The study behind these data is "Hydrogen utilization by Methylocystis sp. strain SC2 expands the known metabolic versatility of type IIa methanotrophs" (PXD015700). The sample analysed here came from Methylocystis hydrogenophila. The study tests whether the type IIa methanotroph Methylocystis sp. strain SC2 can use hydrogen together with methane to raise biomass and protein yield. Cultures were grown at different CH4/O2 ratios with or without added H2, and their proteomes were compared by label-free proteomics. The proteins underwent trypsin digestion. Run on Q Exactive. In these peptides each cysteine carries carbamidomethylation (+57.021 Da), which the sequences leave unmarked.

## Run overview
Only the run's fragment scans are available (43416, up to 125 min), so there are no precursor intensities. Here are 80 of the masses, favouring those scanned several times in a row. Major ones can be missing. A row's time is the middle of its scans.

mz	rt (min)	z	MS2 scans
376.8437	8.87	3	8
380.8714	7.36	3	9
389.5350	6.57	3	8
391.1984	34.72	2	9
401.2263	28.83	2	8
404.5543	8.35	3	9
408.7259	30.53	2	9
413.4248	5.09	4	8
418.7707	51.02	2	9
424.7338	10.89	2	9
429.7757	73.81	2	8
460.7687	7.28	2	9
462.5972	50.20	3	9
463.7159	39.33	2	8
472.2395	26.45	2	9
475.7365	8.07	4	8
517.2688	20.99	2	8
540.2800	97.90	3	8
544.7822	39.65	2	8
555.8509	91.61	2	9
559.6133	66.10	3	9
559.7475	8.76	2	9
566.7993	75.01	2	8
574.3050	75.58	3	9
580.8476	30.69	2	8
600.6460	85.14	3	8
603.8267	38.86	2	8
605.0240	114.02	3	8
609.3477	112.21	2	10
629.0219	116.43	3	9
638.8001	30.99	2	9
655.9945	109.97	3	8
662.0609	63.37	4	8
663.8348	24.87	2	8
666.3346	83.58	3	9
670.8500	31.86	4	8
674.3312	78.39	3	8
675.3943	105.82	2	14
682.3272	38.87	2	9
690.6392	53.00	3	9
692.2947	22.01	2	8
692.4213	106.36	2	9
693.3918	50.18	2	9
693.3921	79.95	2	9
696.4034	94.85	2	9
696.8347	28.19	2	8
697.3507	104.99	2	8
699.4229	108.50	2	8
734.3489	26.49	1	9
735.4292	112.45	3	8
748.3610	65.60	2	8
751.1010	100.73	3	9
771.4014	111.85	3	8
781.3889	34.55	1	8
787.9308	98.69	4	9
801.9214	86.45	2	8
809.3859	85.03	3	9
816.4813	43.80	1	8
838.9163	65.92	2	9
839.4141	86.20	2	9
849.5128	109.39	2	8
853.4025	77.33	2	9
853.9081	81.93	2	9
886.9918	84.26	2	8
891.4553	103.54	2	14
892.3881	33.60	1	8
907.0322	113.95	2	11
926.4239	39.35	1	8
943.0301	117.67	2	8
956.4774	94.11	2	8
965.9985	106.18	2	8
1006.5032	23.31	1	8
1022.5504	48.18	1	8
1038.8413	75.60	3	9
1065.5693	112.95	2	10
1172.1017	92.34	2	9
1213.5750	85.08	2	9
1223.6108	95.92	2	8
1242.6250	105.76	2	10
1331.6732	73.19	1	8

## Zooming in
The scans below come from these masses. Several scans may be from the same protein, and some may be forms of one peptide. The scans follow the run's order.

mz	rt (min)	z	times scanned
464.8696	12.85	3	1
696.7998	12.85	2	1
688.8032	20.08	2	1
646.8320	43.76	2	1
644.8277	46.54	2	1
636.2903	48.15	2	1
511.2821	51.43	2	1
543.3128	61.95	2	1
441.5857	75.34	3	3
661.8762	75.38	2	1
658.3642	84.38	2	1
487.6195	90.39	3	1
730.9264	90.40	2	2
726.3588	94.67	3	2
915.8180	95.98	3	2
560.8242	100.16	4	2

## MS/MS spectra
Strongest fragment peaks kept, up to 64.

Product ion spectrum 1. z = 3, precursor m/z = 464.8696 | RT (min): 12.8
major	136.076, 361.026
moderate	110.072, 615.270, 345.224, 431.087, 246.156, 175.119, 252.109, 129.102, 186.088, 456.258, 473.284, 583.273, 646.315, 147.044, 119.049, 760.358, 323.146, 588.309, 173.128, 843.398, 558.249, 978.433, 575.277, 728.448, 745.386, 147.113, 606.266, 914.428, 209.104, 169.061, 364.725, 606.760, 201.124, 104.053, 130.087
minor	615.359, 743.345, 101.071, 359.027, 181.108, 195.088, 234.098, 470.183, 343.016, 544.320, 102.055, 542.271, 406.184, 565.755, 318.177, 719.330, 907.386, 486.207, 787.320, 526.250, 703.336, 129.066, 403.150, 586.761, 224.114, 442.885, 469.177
Identified fragments:
175.119 → y1
246.156 → y2
345.224 → y3
473.284 → y4
588.309 → y5
703.336 → y6
760.358 → y7
907.386 → y8
978.433 → y9
558.249 → y10 2+
586.761 → y11 2+
615.270 → y12 2+
486.207 → b5
403.150 → b8 2+
456.258 → y4-NH3
843.398 → y8-CH4SO
914.428 → y9-CH4SO
526.250 → y10-CH4SO 2+
583.273 → y12-CH4SO 2+
606.266 → y12-H2O 2+
606.760 → y12-NH3 2+
181.108 → HA-CO internal
195.088 → GH internal
209.104 → HA internal
252.109 → GGH internal
323.146 → GGHA internal
101.071 → imm Q
104.053 → imm M
110.072 → imm H
136.076 → imm Y
Peptide candidates: {"YGGHAM(ox)GDDQVAR": "99%"}
Protein: Acetylglutamate kinase (argB, A0A3G8M0Z5, Methylocystis rosea)

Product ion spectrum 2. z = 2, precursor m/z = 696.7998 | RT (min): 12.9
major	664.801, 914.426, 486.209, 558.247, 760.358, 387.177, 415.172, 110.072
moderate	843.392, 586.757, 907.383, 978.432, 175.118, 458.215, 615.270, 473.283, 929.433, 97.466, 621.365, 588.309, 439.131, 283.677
Same neutral mass as scan 1, at another charge and at about the same time. Shared peaks include scan 1's y1, y4, y5, y7, y9, y10 2+, y11 2+ and y12 2+.
Identified fragments:
175.118 → y1
473.283 → y4
588.309 → y5
760.358 → y7
978.432 → y9
558.247 → y10 2+
586.757 → y11 2+
615.270 → y12 2+
415.172 → b4
486.209 → b5
843.392 → y8-CH4SO
914.426 → y9-CH4SO
387.177 → a4
458.215 → a5
664.801 → p-CH4SO 2+
110.072 → imm H
Peptide candidates: {"YGGHAM(ox)GDDQVAR": "99%"}
Protein: Acetylglutamate kinase (argB, A0A3G8M0Z5, Methylocystis rosea)

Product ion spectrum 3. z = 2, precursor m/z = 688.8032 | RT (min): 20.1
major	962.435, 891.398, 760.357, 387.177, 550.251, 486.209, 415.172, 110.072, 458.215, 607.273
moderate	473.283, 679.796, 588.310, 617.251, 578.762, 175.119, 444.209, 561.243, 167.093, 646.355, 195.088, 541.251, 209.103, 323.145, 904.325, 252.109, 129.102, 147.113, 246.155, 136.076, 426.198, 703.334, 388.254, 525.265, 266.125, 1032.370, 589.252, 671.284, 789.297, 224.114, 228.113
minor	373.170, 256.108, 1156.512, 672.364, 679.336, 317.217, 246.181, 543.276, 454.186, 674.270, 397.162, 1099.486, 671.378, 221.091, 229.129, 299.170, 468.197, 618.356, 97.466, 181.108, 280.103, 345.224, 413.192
Relative to scan 2, this peptide measures about 15.99 Da lighter. Recurring here: that scan's b4, b5, y1, y4, y5 and y7. Shifted by that mass, divided by the ion's charge: scan 2's y9 to 962.435, y10 2+ to 550.251, y11 2+ to 578.762, y12 2+ to 607.273.
Identified fragments:
175.119 → y1
246.155 → y2
345.224 → y3
473.283 → y4
588.310 → y5
703.334 → y6
760.357 → y7
891.398 → y8
962.435 → y9
1099.486 → y10
550.251 → y10 2+
1156.512 → y11
578.762 → y11 2+
607.273 → y12 2+
221.091 → b2
415.172 → b4
486.209 → b5
617.251 → b6
674.270 → b7
789.297 → b8
904.325 → b9
229.129 → y2-NH3
541.251 → y10-H2O 2+
397.162 → b4-H2O
468.197 → b5-H2O
387.177 → a4
458.215 → a5
589.252 → a6
679.796 → p-H2O 2+
167.093 → GH-CO internal
181.108 → HA-CO internal
195.088 → GH internal
209.103 → HA internal
252.109 → GGH internal
266.125 → GHA internal
299.170 → QVA internal
323.145 → GGHA internal
110.072 → imm H
136.076 → imm Y
Peptide candidates: {"YGGHAMGDDQVAR": "99%"}
Protein: Acetylglutamate kinase (argB, A0A3G8M0Z5, Methylocystis rosea)

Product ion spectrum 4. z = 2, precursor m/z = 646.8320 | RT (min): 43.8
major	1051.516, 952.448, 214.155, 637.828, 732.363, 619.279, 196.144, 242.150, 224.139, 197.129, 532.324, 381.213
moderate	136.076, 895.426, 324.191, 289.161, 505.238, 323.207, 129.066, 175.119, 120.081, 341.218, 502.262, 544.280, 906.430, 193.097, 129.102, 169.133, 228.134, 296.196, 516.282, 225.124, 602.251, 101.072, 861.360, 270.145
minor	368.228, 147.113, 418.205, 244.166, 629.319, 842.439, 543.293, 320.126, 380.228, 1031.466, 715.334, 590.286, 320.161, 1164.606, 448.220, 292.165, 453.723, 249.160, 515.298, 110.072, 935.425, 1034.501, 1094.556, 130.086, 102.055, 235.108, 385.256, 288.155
Identified fragments:
175.119 → y1
289.161 → y3
418.205 → y4
505.238 → y5
619.279 → y6
732.363 → y7
895.426 → y8
448.220 → y8 2+
952.448 → y9
1051.516 → y10
1164.606 → y11
242.150 → b2
341.218 → b3
602.251 → y6-NH3
715.334 → y7-NH3
935.425 → y9-NH3
224.139 → b2-H2O
225.124 → b2-NH3
323.207 → b3-H2O
324.191 → b3-NH3
380.228 → b4-H2O
381.213 → b4-NH3
543.293 → b5-H2O
544.280 → b5-NH3
101.072 → a1
214.155 → a2
637.828 → p-H2O 2+
228.134 → IN internal
320.161 → VGY internal
102.055 → imm E
136.076 → imm Y
Peptide candidates: {"QIVGYINSEGGR": "99%"}
Protein: Acetylglutamate kinase (argB, A0A3G8M0Z5, Methylocystis rosea)

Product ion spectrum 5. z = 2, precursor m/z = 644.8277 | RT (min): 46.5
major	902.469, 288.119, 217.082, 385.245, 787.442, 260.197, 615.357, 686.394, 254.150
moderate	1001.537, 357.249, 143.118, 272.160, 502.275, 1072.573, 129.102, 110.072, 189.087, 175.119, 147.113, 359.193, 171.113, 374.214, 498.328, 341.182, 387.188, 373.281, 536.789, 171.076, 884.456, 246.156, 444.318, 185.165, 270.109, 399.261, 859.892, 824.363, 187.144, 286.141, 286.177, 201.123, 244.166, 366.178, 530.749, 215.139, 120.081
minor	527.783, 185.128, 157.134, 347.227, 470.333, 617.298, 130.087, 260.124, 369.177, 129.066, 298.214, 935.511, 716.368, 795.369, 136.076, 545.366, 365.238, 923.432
Identified fragments:
175.119 → y1
246.156 → y2
374.214 → y3
502.275 → y4
615.357 → y5
686.394 → y6
787.442 → y7
902.469 → y8
1001.537 → y9
1072.573 → y10
536.789 → y10 2+
217.082 → b2
288.119 → b3
387.188 → b4
884.456 → y8-H2O
527.783 → y10-H2O 2+
270.109 → b3-H2O
369.177 → b4-H2O
189.087 → a2
260.124 → a3
359.193 → a4
143.118 → AV-CO internal
157.134 → AL-CO internal
171.113 → AV internal
185.128 → AL internal
286.141 → DAV internal
286.177 → TAL internal
Peptide candidates: {"TDAVDTALQQAR": "99%"}
Protein: Acetylglutamate kinase (argB, A0A3G8M0Z5, Methylocystis rosea)

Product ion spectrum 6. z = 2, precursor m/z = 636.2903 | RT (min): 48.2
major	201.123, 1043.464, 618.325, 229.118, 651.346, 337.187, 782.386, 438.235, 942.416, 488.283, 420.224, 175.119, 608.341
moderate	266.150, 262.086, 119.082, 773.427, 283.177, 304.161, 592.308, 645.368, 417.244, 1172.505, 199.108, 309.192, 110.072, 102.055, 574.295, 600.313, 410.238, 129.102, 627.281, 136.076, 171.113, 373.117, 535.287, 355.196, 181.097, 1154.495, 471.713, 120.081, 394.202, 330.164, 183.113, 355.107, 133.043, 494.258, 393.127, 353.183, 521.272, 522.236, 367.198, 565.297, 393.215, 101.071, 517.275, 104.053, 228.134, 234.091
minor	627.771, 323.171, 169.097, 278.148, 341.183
Identified fragments:
175.119 → y1
304.161 → y2
417.244 → y3
488.283 → y4
651.346 → y5
782.386 → y6
942.416 → y7
471.713 → y7 2+
1043.464 → y8
522.236 → y8 2+
1172.505 → y9
229.118 → b2
330.164 → b3
1154.495 → y9-H2O
201.123 → a2
627.281 → p-H2O 2+
234.091 → TC-CO internal
262.086 → TC internal
393.127 → TCM internal
102.055 → imm E
104.053 → imm M
133.043 → imm C(cam)
136.076 → imm Y
Peptide candidates: {"VETCMYAIER": "99%"}
Protein: Acetylglutamate kinase (argB, A0A3G8M0Z5, Methylocystis rosea)

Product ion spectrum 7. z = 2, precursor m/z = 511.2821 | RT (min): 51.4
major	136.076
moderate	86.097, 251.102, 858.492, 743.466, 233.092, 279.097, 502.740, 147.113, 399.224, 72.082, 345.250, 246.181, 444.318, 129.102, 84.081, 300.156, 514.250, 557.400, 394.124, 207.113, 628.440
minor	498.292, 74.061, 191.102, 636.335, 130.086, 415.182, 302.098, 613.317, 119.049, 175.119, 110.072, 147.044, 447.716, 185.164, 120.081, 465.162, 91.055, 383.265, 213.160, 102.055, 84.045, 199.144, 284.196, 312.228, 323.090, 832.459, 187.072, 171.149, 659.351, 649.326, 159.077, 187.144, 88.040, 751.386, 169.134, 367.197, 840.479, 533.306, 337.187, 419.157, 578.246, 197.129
Identified fragments:
147.113 → y1
246.181 → y2
345.250 → y3
444.318 → y4
557.400 → y5
628.440 → y6
743.466 → y7
858.492 → y8
279.097 → b2
394.124 → b3
465.162 → b4
578.246 → b5
129.102 → y1-H2O
130.086 → y1-NH3
840.479 → y8-H2O
251.102 → a2
159.077 → DA-CO internal
171.149 → VV-CO internal
185.164 → IV-CO internal
187.072 → DA internal
199.144 → VV internal
213.160 → IV internal
284.196 → AIV internal
300.156 → DAI internal
302.098 → DDA internal
312.228 → IVV internal
383.265 → AIVV internal
399.224 → DAIV internal
415.182 → DDAI internal
72.082 → imm V
84.081 → imm K-NH3
86.097 → imm L/I
88.040 → imm D
136.076 → imm Y
Peptide candidates: {"YDDAIVVVK": "99%"}
Protein: Acetylglutamate kinase (argB, A0A3G8M0Z5, Methylocystis rosea)

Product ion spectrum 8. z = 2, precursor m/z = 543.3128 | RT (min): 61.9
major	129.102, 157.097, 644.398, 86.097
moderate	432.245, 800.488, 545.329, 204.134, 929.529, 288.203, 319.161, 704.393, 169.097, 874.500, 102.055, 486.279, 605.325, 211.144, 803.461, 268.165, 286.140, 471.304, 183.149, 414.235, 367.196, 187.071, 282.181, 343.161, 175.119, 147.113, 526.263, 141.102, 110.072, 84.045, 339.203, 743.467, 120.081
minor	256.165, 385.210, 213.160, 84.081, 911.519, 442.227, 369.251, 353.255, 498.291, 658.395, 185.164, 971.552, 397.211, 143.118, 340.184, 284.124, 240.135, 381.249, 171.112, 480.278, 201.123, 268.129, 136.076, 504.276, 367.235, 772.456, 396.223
Identified fragments:
147.113 → y1
204.134 → y2
319.161 → y3
432.245 → y4
545.329 → y5
644.398 → y6
743.467 → y7
800.488 → y8
929.529 → y9
157.097 → b2
286.140 → b3
343.161 → b4
442.227 → b5
414.235 → y4-H2O
911.519 → y9-H2O
268.129 → b3-H2O
129.102 → a2
185.164 → VI-CO internal
187.071 → EG internal
213.160 → VI internal
256.165 → GVV internal
369.251 → GVVI internal
385.210 → VEGV internal
84.045 → imm E-H2O
84.081 → imm K-NH3
86.097 → imm L/I
102.055 → imm E
Peptide candidates: {"GVEGVVILDGK": "99%"}
Protein: Acetylglutamate kinase (argB, A0A3G8M0Z5, Methylocystis rosea)
Likely also present: LPAVVTTDLR (2+, m/z 542.82): y1 175.119, b2 211.144, b3 282.181, y2 288.203, b4 381.249, y4 504.276, y5 605.325, y6 704.393, y7 803.461, y8 874.500, y9 971.552

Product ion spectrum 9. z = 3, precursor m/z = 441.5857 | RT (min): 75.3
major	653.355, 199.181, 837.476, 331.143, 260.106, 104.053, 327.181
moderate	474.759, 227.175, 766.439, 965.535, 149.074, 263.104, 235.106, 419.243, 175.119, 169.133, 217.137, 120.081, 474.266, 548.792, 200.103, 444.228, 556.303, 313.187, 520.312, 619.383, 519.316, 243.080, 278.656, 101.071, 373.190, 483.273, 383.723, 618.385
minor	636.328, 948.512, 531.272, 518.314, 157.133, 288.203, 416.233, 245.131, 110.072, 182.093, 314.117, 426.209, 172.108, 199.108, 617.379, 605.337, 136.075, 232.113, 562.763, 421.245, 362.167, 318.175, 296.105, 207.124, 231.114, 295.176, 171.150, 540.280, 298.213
Identified fragments:
175.119 → y1
288.203 → y2
419.243 → y3
556.303 → y4
278.656 → y4 2+
653.355 → y5
327.181 → y5 2+
766.439 → y6
383.723 → y6 2+
837.476 → y7
965.535 → y8
483.273 → y8 2+
548.792 → y9 2+
605.337 → y10 2+
227.175 → b2
636.328 → y5-NH3
948.512 → y8-NH3
474.759 → y8-NH3 2+
540.280 → b5-NH3
199.181 → a2
172.108 → QA-CO internal
200.103 → QA internal
217.137 → LM-CO internal
232.113 → MQ-CO internal
245.131 → LM internal
260.106 → MQ internal
313.187 → QAL internal
331.143 → MQA internal
373.190 → LMQ internal
444.228 → LMQA internal
101.071 → imm Q
104.053 → imm M
110.072 → imm H
Peptide candidates: {"ILMQALPHMLR": "99%"}
Protein: Acetylglutamate kinase (argB, A0A3G8M0Z5, Methylocystis rosea)

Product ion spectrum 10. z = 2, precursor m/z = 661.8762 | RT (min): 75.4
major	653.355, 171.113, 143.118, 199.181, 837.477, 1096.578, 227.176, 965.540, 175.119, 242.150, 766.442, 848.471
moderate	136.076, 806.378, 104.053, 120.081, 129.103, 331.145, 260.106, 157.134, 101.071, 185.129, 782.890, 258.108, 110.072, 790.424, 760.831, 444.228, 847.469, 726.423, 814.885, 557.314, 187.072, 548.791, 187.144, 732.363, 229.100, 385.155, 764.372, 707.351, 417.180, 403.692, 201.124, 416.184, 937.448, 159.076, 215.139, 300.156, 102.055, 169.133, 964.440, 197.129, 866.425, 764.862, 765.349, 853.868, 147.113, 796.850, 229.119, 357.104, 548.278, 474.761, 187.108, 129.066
Same neutral mass as scan 9, in a different charge state and at about the same time. The peaks in common include that scan's b2, y1, y5, y6, y7, y8 and y9 2+.
Identified fragments:
175.119 → y1
653.355 → y5
766.442 → y6
837.477 → y7
965.540 → y8
1096.578 → y9
548.791 → y9 2+
227.176 → b2
557.314 → b5
474.761 → y8-NH3 2+
199.181 → a2
331.145 → MQA internal
444.228 → LMQA internal
101.071 → imm Q
104.053 → imm M
110.072 → imm H
Peptide candidates: {"ILMQALPHMLR": "99%"}
Protein: Acetylglutamate kinase (argB, A0A3G8M0Z5, Methylocystis rosea)

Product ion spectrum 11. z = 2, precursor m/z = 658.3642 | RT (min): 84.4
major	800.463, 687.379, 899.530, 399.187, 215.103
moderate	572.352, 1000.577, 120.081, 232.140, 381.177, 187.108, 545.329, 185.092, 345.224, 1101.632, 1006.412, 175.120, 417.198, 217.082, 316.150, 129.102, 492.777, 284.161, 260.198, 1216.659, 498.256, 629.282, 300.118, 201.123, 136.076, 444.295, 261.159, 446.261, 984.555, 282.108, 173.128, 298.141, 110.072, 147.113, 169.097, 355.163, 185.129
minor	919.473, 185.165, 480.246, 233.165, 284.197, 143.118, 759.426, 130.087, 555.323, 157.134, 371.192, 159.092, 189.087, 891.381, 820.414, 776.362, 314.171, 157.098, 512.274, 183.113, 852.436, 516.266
Identified fragments:
175.120 → y1
232.140 → y2
345.224 → y3
444.295 → y4
572.352 → y5
687.379 → y6
800.463 → y7
899.530 → y8
1000.577 → y9
1101.632 → y10
1216.659 → y11
215.103 → b2
316.150 → b3
417.198 → b4
516.266 → b5
555.323 → y5-NH3
298.141 → b3-H2O
399.187 → b4-H2O
498.256 → b5-H2O
187.108 → a2
173.128 → TV-CO internal
183.113 → TV-H2O internal
189.087 → DT-CO internal
201.123 → TV internal
217.082 → DT internal
Peptide candidates: {"VDTTVLDQVLGR": "99%"}
Protein: Acetylglutamate kinase (argB, A0A3G8M0Z5, Methylocystis rosea)

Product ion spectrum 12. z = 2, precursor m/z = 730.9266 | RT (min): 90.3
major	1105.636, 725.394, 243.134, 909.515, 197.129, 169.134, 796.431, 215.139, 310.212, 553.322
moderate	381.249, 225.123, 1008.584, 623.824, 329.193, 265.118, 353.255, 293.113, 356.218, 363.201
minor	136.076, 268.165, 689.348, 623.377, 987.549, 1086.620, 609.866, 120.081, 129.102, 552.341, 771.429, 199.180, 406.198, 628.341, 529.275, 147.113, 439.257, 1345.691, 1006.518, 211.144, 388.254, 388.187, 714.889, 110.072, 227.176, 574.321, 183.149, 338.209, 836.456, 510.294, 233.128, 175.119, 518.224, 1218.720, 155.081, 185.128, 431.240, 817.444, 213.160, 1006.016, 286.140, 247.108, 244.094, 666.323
Identified fragments:
175.119 → y1
329.193 → y3
529.275 → y5
628.341 → y6
725.394 → y7
363.201 → y7 2+
796.431 → y8
909.515 → y9
1008.584 → y10
1105.636 → y11
553.322 → y11 2+
1218.720 → y12
609.866 → y12 2+
243.134 → b2
356.218 → b3
552.341 → b5
225.123 → b2-H2O
338.209 → b3-H2O
215.139 → a2
155.081 → GP internal
169.134 → PV-CO internal
183.149 → IP-CO internal
185.128 → LA internal
197.129 → PV internal
199.180 → LI-CO internal
211.144 → IP internal
213.160 → VL internal
227.176 → LI internal
268.165 → APV internal
310.212 → IPV internal
381.249 → PVLA internal
Peptide candidates: {"ELIPVLAPVAEGPR": "99%"}
Protein: Acetylglutamate kinase (argB, A0A3G8M0Z5, Methylocystis rosea)

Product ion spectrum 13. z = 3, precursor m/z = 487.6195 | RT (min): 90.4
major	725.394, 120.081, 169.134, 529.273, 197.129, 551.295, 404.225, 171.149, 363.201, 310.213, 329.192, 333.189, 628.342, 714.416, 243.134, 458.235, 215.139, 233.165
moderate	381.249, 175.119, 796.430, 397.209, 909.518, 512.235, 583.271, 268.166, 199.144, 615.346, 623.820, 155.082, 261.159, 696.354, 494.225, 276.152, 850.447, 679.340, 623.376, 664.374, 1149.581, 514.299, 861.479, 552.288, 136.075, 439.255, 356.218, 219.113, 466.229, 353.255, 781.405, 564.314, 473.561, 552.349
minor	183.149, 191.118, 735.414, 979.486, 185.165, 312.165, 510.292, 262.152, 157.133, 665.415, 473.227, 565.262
Same neutral mass as scan 12, at another charge and at about the same time. The peaks in common include that scan's y1, y3, y5, y6, y7, y7 2+, y8 and y9.
Identified fragments:
175.119 → y1
329.192 → y3
458.235 → y4
529.273 → y5
628.342 → y6
725.394 → y7
363.201 → y7 2+
796.430 → y8
909.518 → y9
243.134 → b2
356.218 → b3
665.415 → b6
312.165 → y3-NH3
215.139 → a2
268.166 → APV internal
310.213 → IPV internal
381.249 → PVLA internal
397.209 → PVAE internal
Peptide candidates: {"ELIPVLAPVAEGPR": "98%"}
Protein: Acetylglutamate kinase (argB, A0A3G8M0Z5, Methylocystis rosea)

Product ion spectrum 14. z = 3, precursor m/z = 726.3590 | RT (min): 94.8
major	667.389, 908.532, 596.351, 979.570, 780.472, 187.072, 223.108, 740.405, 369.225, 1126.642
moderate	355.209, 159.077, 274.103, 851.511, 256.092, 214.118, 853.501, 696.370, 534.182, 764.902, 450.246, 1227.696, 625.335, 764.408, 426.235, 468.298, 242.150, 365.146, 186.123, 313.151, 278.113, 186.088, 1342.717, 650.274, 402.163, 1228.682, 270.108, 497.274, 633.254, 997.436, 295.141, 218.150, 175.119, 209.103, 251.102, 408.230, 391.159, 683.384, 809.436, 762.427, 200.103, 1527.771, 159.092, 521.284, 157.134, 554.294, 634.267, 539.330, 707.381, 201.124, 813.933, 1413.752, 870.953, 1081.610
Identified fragments:
218.150 → y2
355.209 → y3
468.298 → y4
539.330 → y5
596.351 → y6
667.389 → y7
780.472 → y8
851.511 → y9
908.532 → y10
979.570 → y11
1126.642 → y12
1227.696 → y13
1342.717 → y14
1413.752 → y15
707.381 → y15 2+
764.408 → y16 2+
813.933 → y17 2+
870.953 → y18 2+
187.072 → b2
274.103 → b3
650.274 → b6
201.124 → y2-NH3
256.092 → b3-H2O
534.182 → b5-NH3
633.254 → b6-NH3
159.077 → a2
186.088 → NA internal
186.123 → NV-CO internal
200.103 → AGA internal
209.103 → HA internal
214.118 → NV internal
223.108 → SY-CO internal
242.150 → GAI internal
251.102 → SY internal
278.113 → YN internal
365.146 → SYN internal
402.163 → NADT internal
Peptide candidates: {"GESYNVNADTFAGAIAGALHAK": "99%"}
Protein: Acetylglutamate kinase (argB, A0A3G8M0Z5, Methylocystis rosea)

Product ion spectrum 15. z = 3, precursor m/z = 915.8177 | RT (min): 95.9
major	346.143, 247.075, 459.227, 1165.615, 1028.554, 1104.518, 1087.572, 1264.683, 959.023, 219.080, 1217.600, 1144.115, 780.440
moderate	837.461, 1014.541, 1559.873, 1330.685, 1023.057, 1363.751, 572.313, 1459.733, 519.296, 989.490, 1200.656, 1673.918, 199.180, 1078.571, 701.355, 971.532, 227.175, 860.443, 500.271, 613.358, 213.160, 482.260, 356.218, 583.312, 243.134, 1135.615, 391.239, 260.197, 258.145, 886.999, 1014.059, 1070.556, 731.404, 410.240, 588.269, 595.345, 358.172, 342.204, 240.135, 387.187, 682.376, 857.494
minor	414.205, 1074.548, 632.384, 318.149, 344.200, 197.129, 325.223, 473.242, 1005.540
Identified fragments:
260.197 → y2
391.239 → y3
519.296 → y5
632.384 → y6
857.494 → y8
971.532 → y10
1028.554 → y11
1165.615 → y12
583.312 → y12 2+
1264.683 → y13
1363.751 → y14
682.376 → y14 2+
1559.873 → y16
780.440 → y16 2+
1673.918 → y17
837.461 → y17 2+
886.999 → y18 2+
959.023 → y20 2+
1023.057 → y21 2+
1087.572 → y22 2+
1144.115 → y23 2+
1200.656 → y24 2+
247.075 → b2
346.143 → b3
459.227 → b4
572.313 → b5
701.355 → b6
1014.541 → y21-NH3 2+
1078.571 → y22-H2O 2+
219.080 → a2
318.149 → a3
197.129 → PV internal
199.180 → LL-CO internal
213.160 → VL internal
227.175 → LL internal
243.134 → LE internal
344.200 → MVL internal
356.218 → LLE internal
358.172 → SGVN internal
410.240 → VNPV internal
Peptide candidates: {"DMVLLEQSGVNPVVVHGGGPQIGAMLK": "99%"}
Protein: Acetylglutamate kinase (argB, A0A3G8M0Z5, Methylocystis rosea)
Likely also present: LGSIELLDEETEAALAR (2+, m/z 915.48): b3 258.145, b5 500.271, b6 613.358, y7 731.404, y8 860.443, y9 989.490, y10 1104.518, y11 1217.600, y12 1330.685, y13 1459.733

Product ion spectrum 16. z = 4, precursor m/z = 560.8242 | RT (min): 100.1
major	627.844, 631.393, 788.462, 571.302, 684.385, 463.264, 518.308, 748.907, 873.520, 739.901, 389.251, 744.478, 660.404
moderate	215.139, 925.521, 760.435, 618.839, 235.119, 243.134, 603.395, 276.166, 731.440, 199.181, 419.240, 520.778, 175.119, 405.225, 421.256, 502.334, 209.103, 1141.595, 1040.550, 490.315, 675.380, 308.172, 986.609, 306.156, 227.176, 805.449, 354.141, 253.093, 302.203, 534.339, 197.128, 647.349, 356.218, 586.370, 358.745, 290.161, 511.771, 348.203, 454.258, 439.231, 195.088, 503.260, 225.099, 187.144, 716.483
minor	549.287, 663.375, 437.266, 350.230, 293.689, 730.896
Identified fragments:
175.119 → y1
276.166 → y2
389.251 → y3
502.334 → y4
660.404 → y6
731.440 → y7
788.462 → y8
925.521 → y9
463.264 → y9 2+
1040.550 → y10
520.778 → y10 2+
1141.595 → y11
571.302 → y11 2+
627.844 → y12 2+
684.385 → y13 2+
748.907 → y14 2+
805.449 → y15 2+
348.203 → b3
419.240 → b4
518.308 → b5
631.393 → b6
744.478 → b7
873.520 → b8
437.266 → b8 2+
986.609 → b9
454.258 → y9-H2O 2+
511.771 → y10-H2O 2+
618.839 → y12-H2O 2+
675.380 → y13-H2O 2+
739.901 → y14-H2O 2+
490.315 → a5
603.395 → a6
716.483 → a7
187.144 → LT-CO internal
195.088 → HG internal
197.128 → LT-H2O internal
199.181 → LI-CO internal
209.103 → HA internal
215.139 → LT internal
225.099 → DH-CO internal
227.176 → LI internal
235.119 → PH internal
243.134 → IE internal
253.093 → DH internal
306.156 → PHA internal
308.172 → HAV internal
354.141 → TDH internal
356.218 → LIE internal
405.225 → PHAV internal
421.256 → HAVL internal
Peptide candidates: {"LPHAVLIELLTDHGAGTLITR": "99%"}
Protein: Acetylglutamate kinase (argB, A0A3G8M0Z5, Methylocystis rosea)

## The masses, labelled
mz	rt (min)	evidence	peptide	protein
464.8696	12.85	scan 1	YGGHAM(ox)GDDQVAR	argB
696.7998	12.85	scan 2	YGGHAM(ox)GDDQVAR	argB
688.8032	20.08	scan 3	YGGHAMGDDQVAR	argB
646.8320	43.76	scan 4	QIVGYINSEGGR	argB
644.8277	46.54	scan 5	TDAVDTALQQAR	argB
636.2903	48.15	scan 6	VETCMYAIER	argB
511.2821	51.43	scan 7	YDDAIVVVK	argB
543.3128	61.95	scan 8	GVEGVVILDGK	argB
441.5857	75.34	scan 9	ILMQALPHMLR	argB
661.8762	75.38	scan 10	ILMQALPHMLR	argB
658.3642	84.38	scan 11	VDTTVLDQVLGR	argB
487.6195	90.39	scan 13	ELIPVLAPVAEGPR	argB
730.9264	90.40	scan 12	ELIPVLAPVAEGPR	argB
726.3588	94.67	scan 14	GESYNVNADTFAGAIAGALHAK	argB
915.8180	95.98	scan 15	DMVLLEQSGVNPVVVHGGGPQIGAMLK	argB
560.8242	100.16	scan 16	LPHAVLIELLTDHGAGTLITR	argB

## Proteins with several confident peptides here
- Scans 1, 2, 3, 4, 5, 6, 7, 8, 9, 10, 11, 12, 13, 14, 15 and 16: 12 peptides of Acetylglutamate kinase (argB, A0A3G8M0Z5, Methylocystis rosea). These scans cover residues 2-46, 51-77, 111-122, 156-203 and 247-288 of its 288 residues.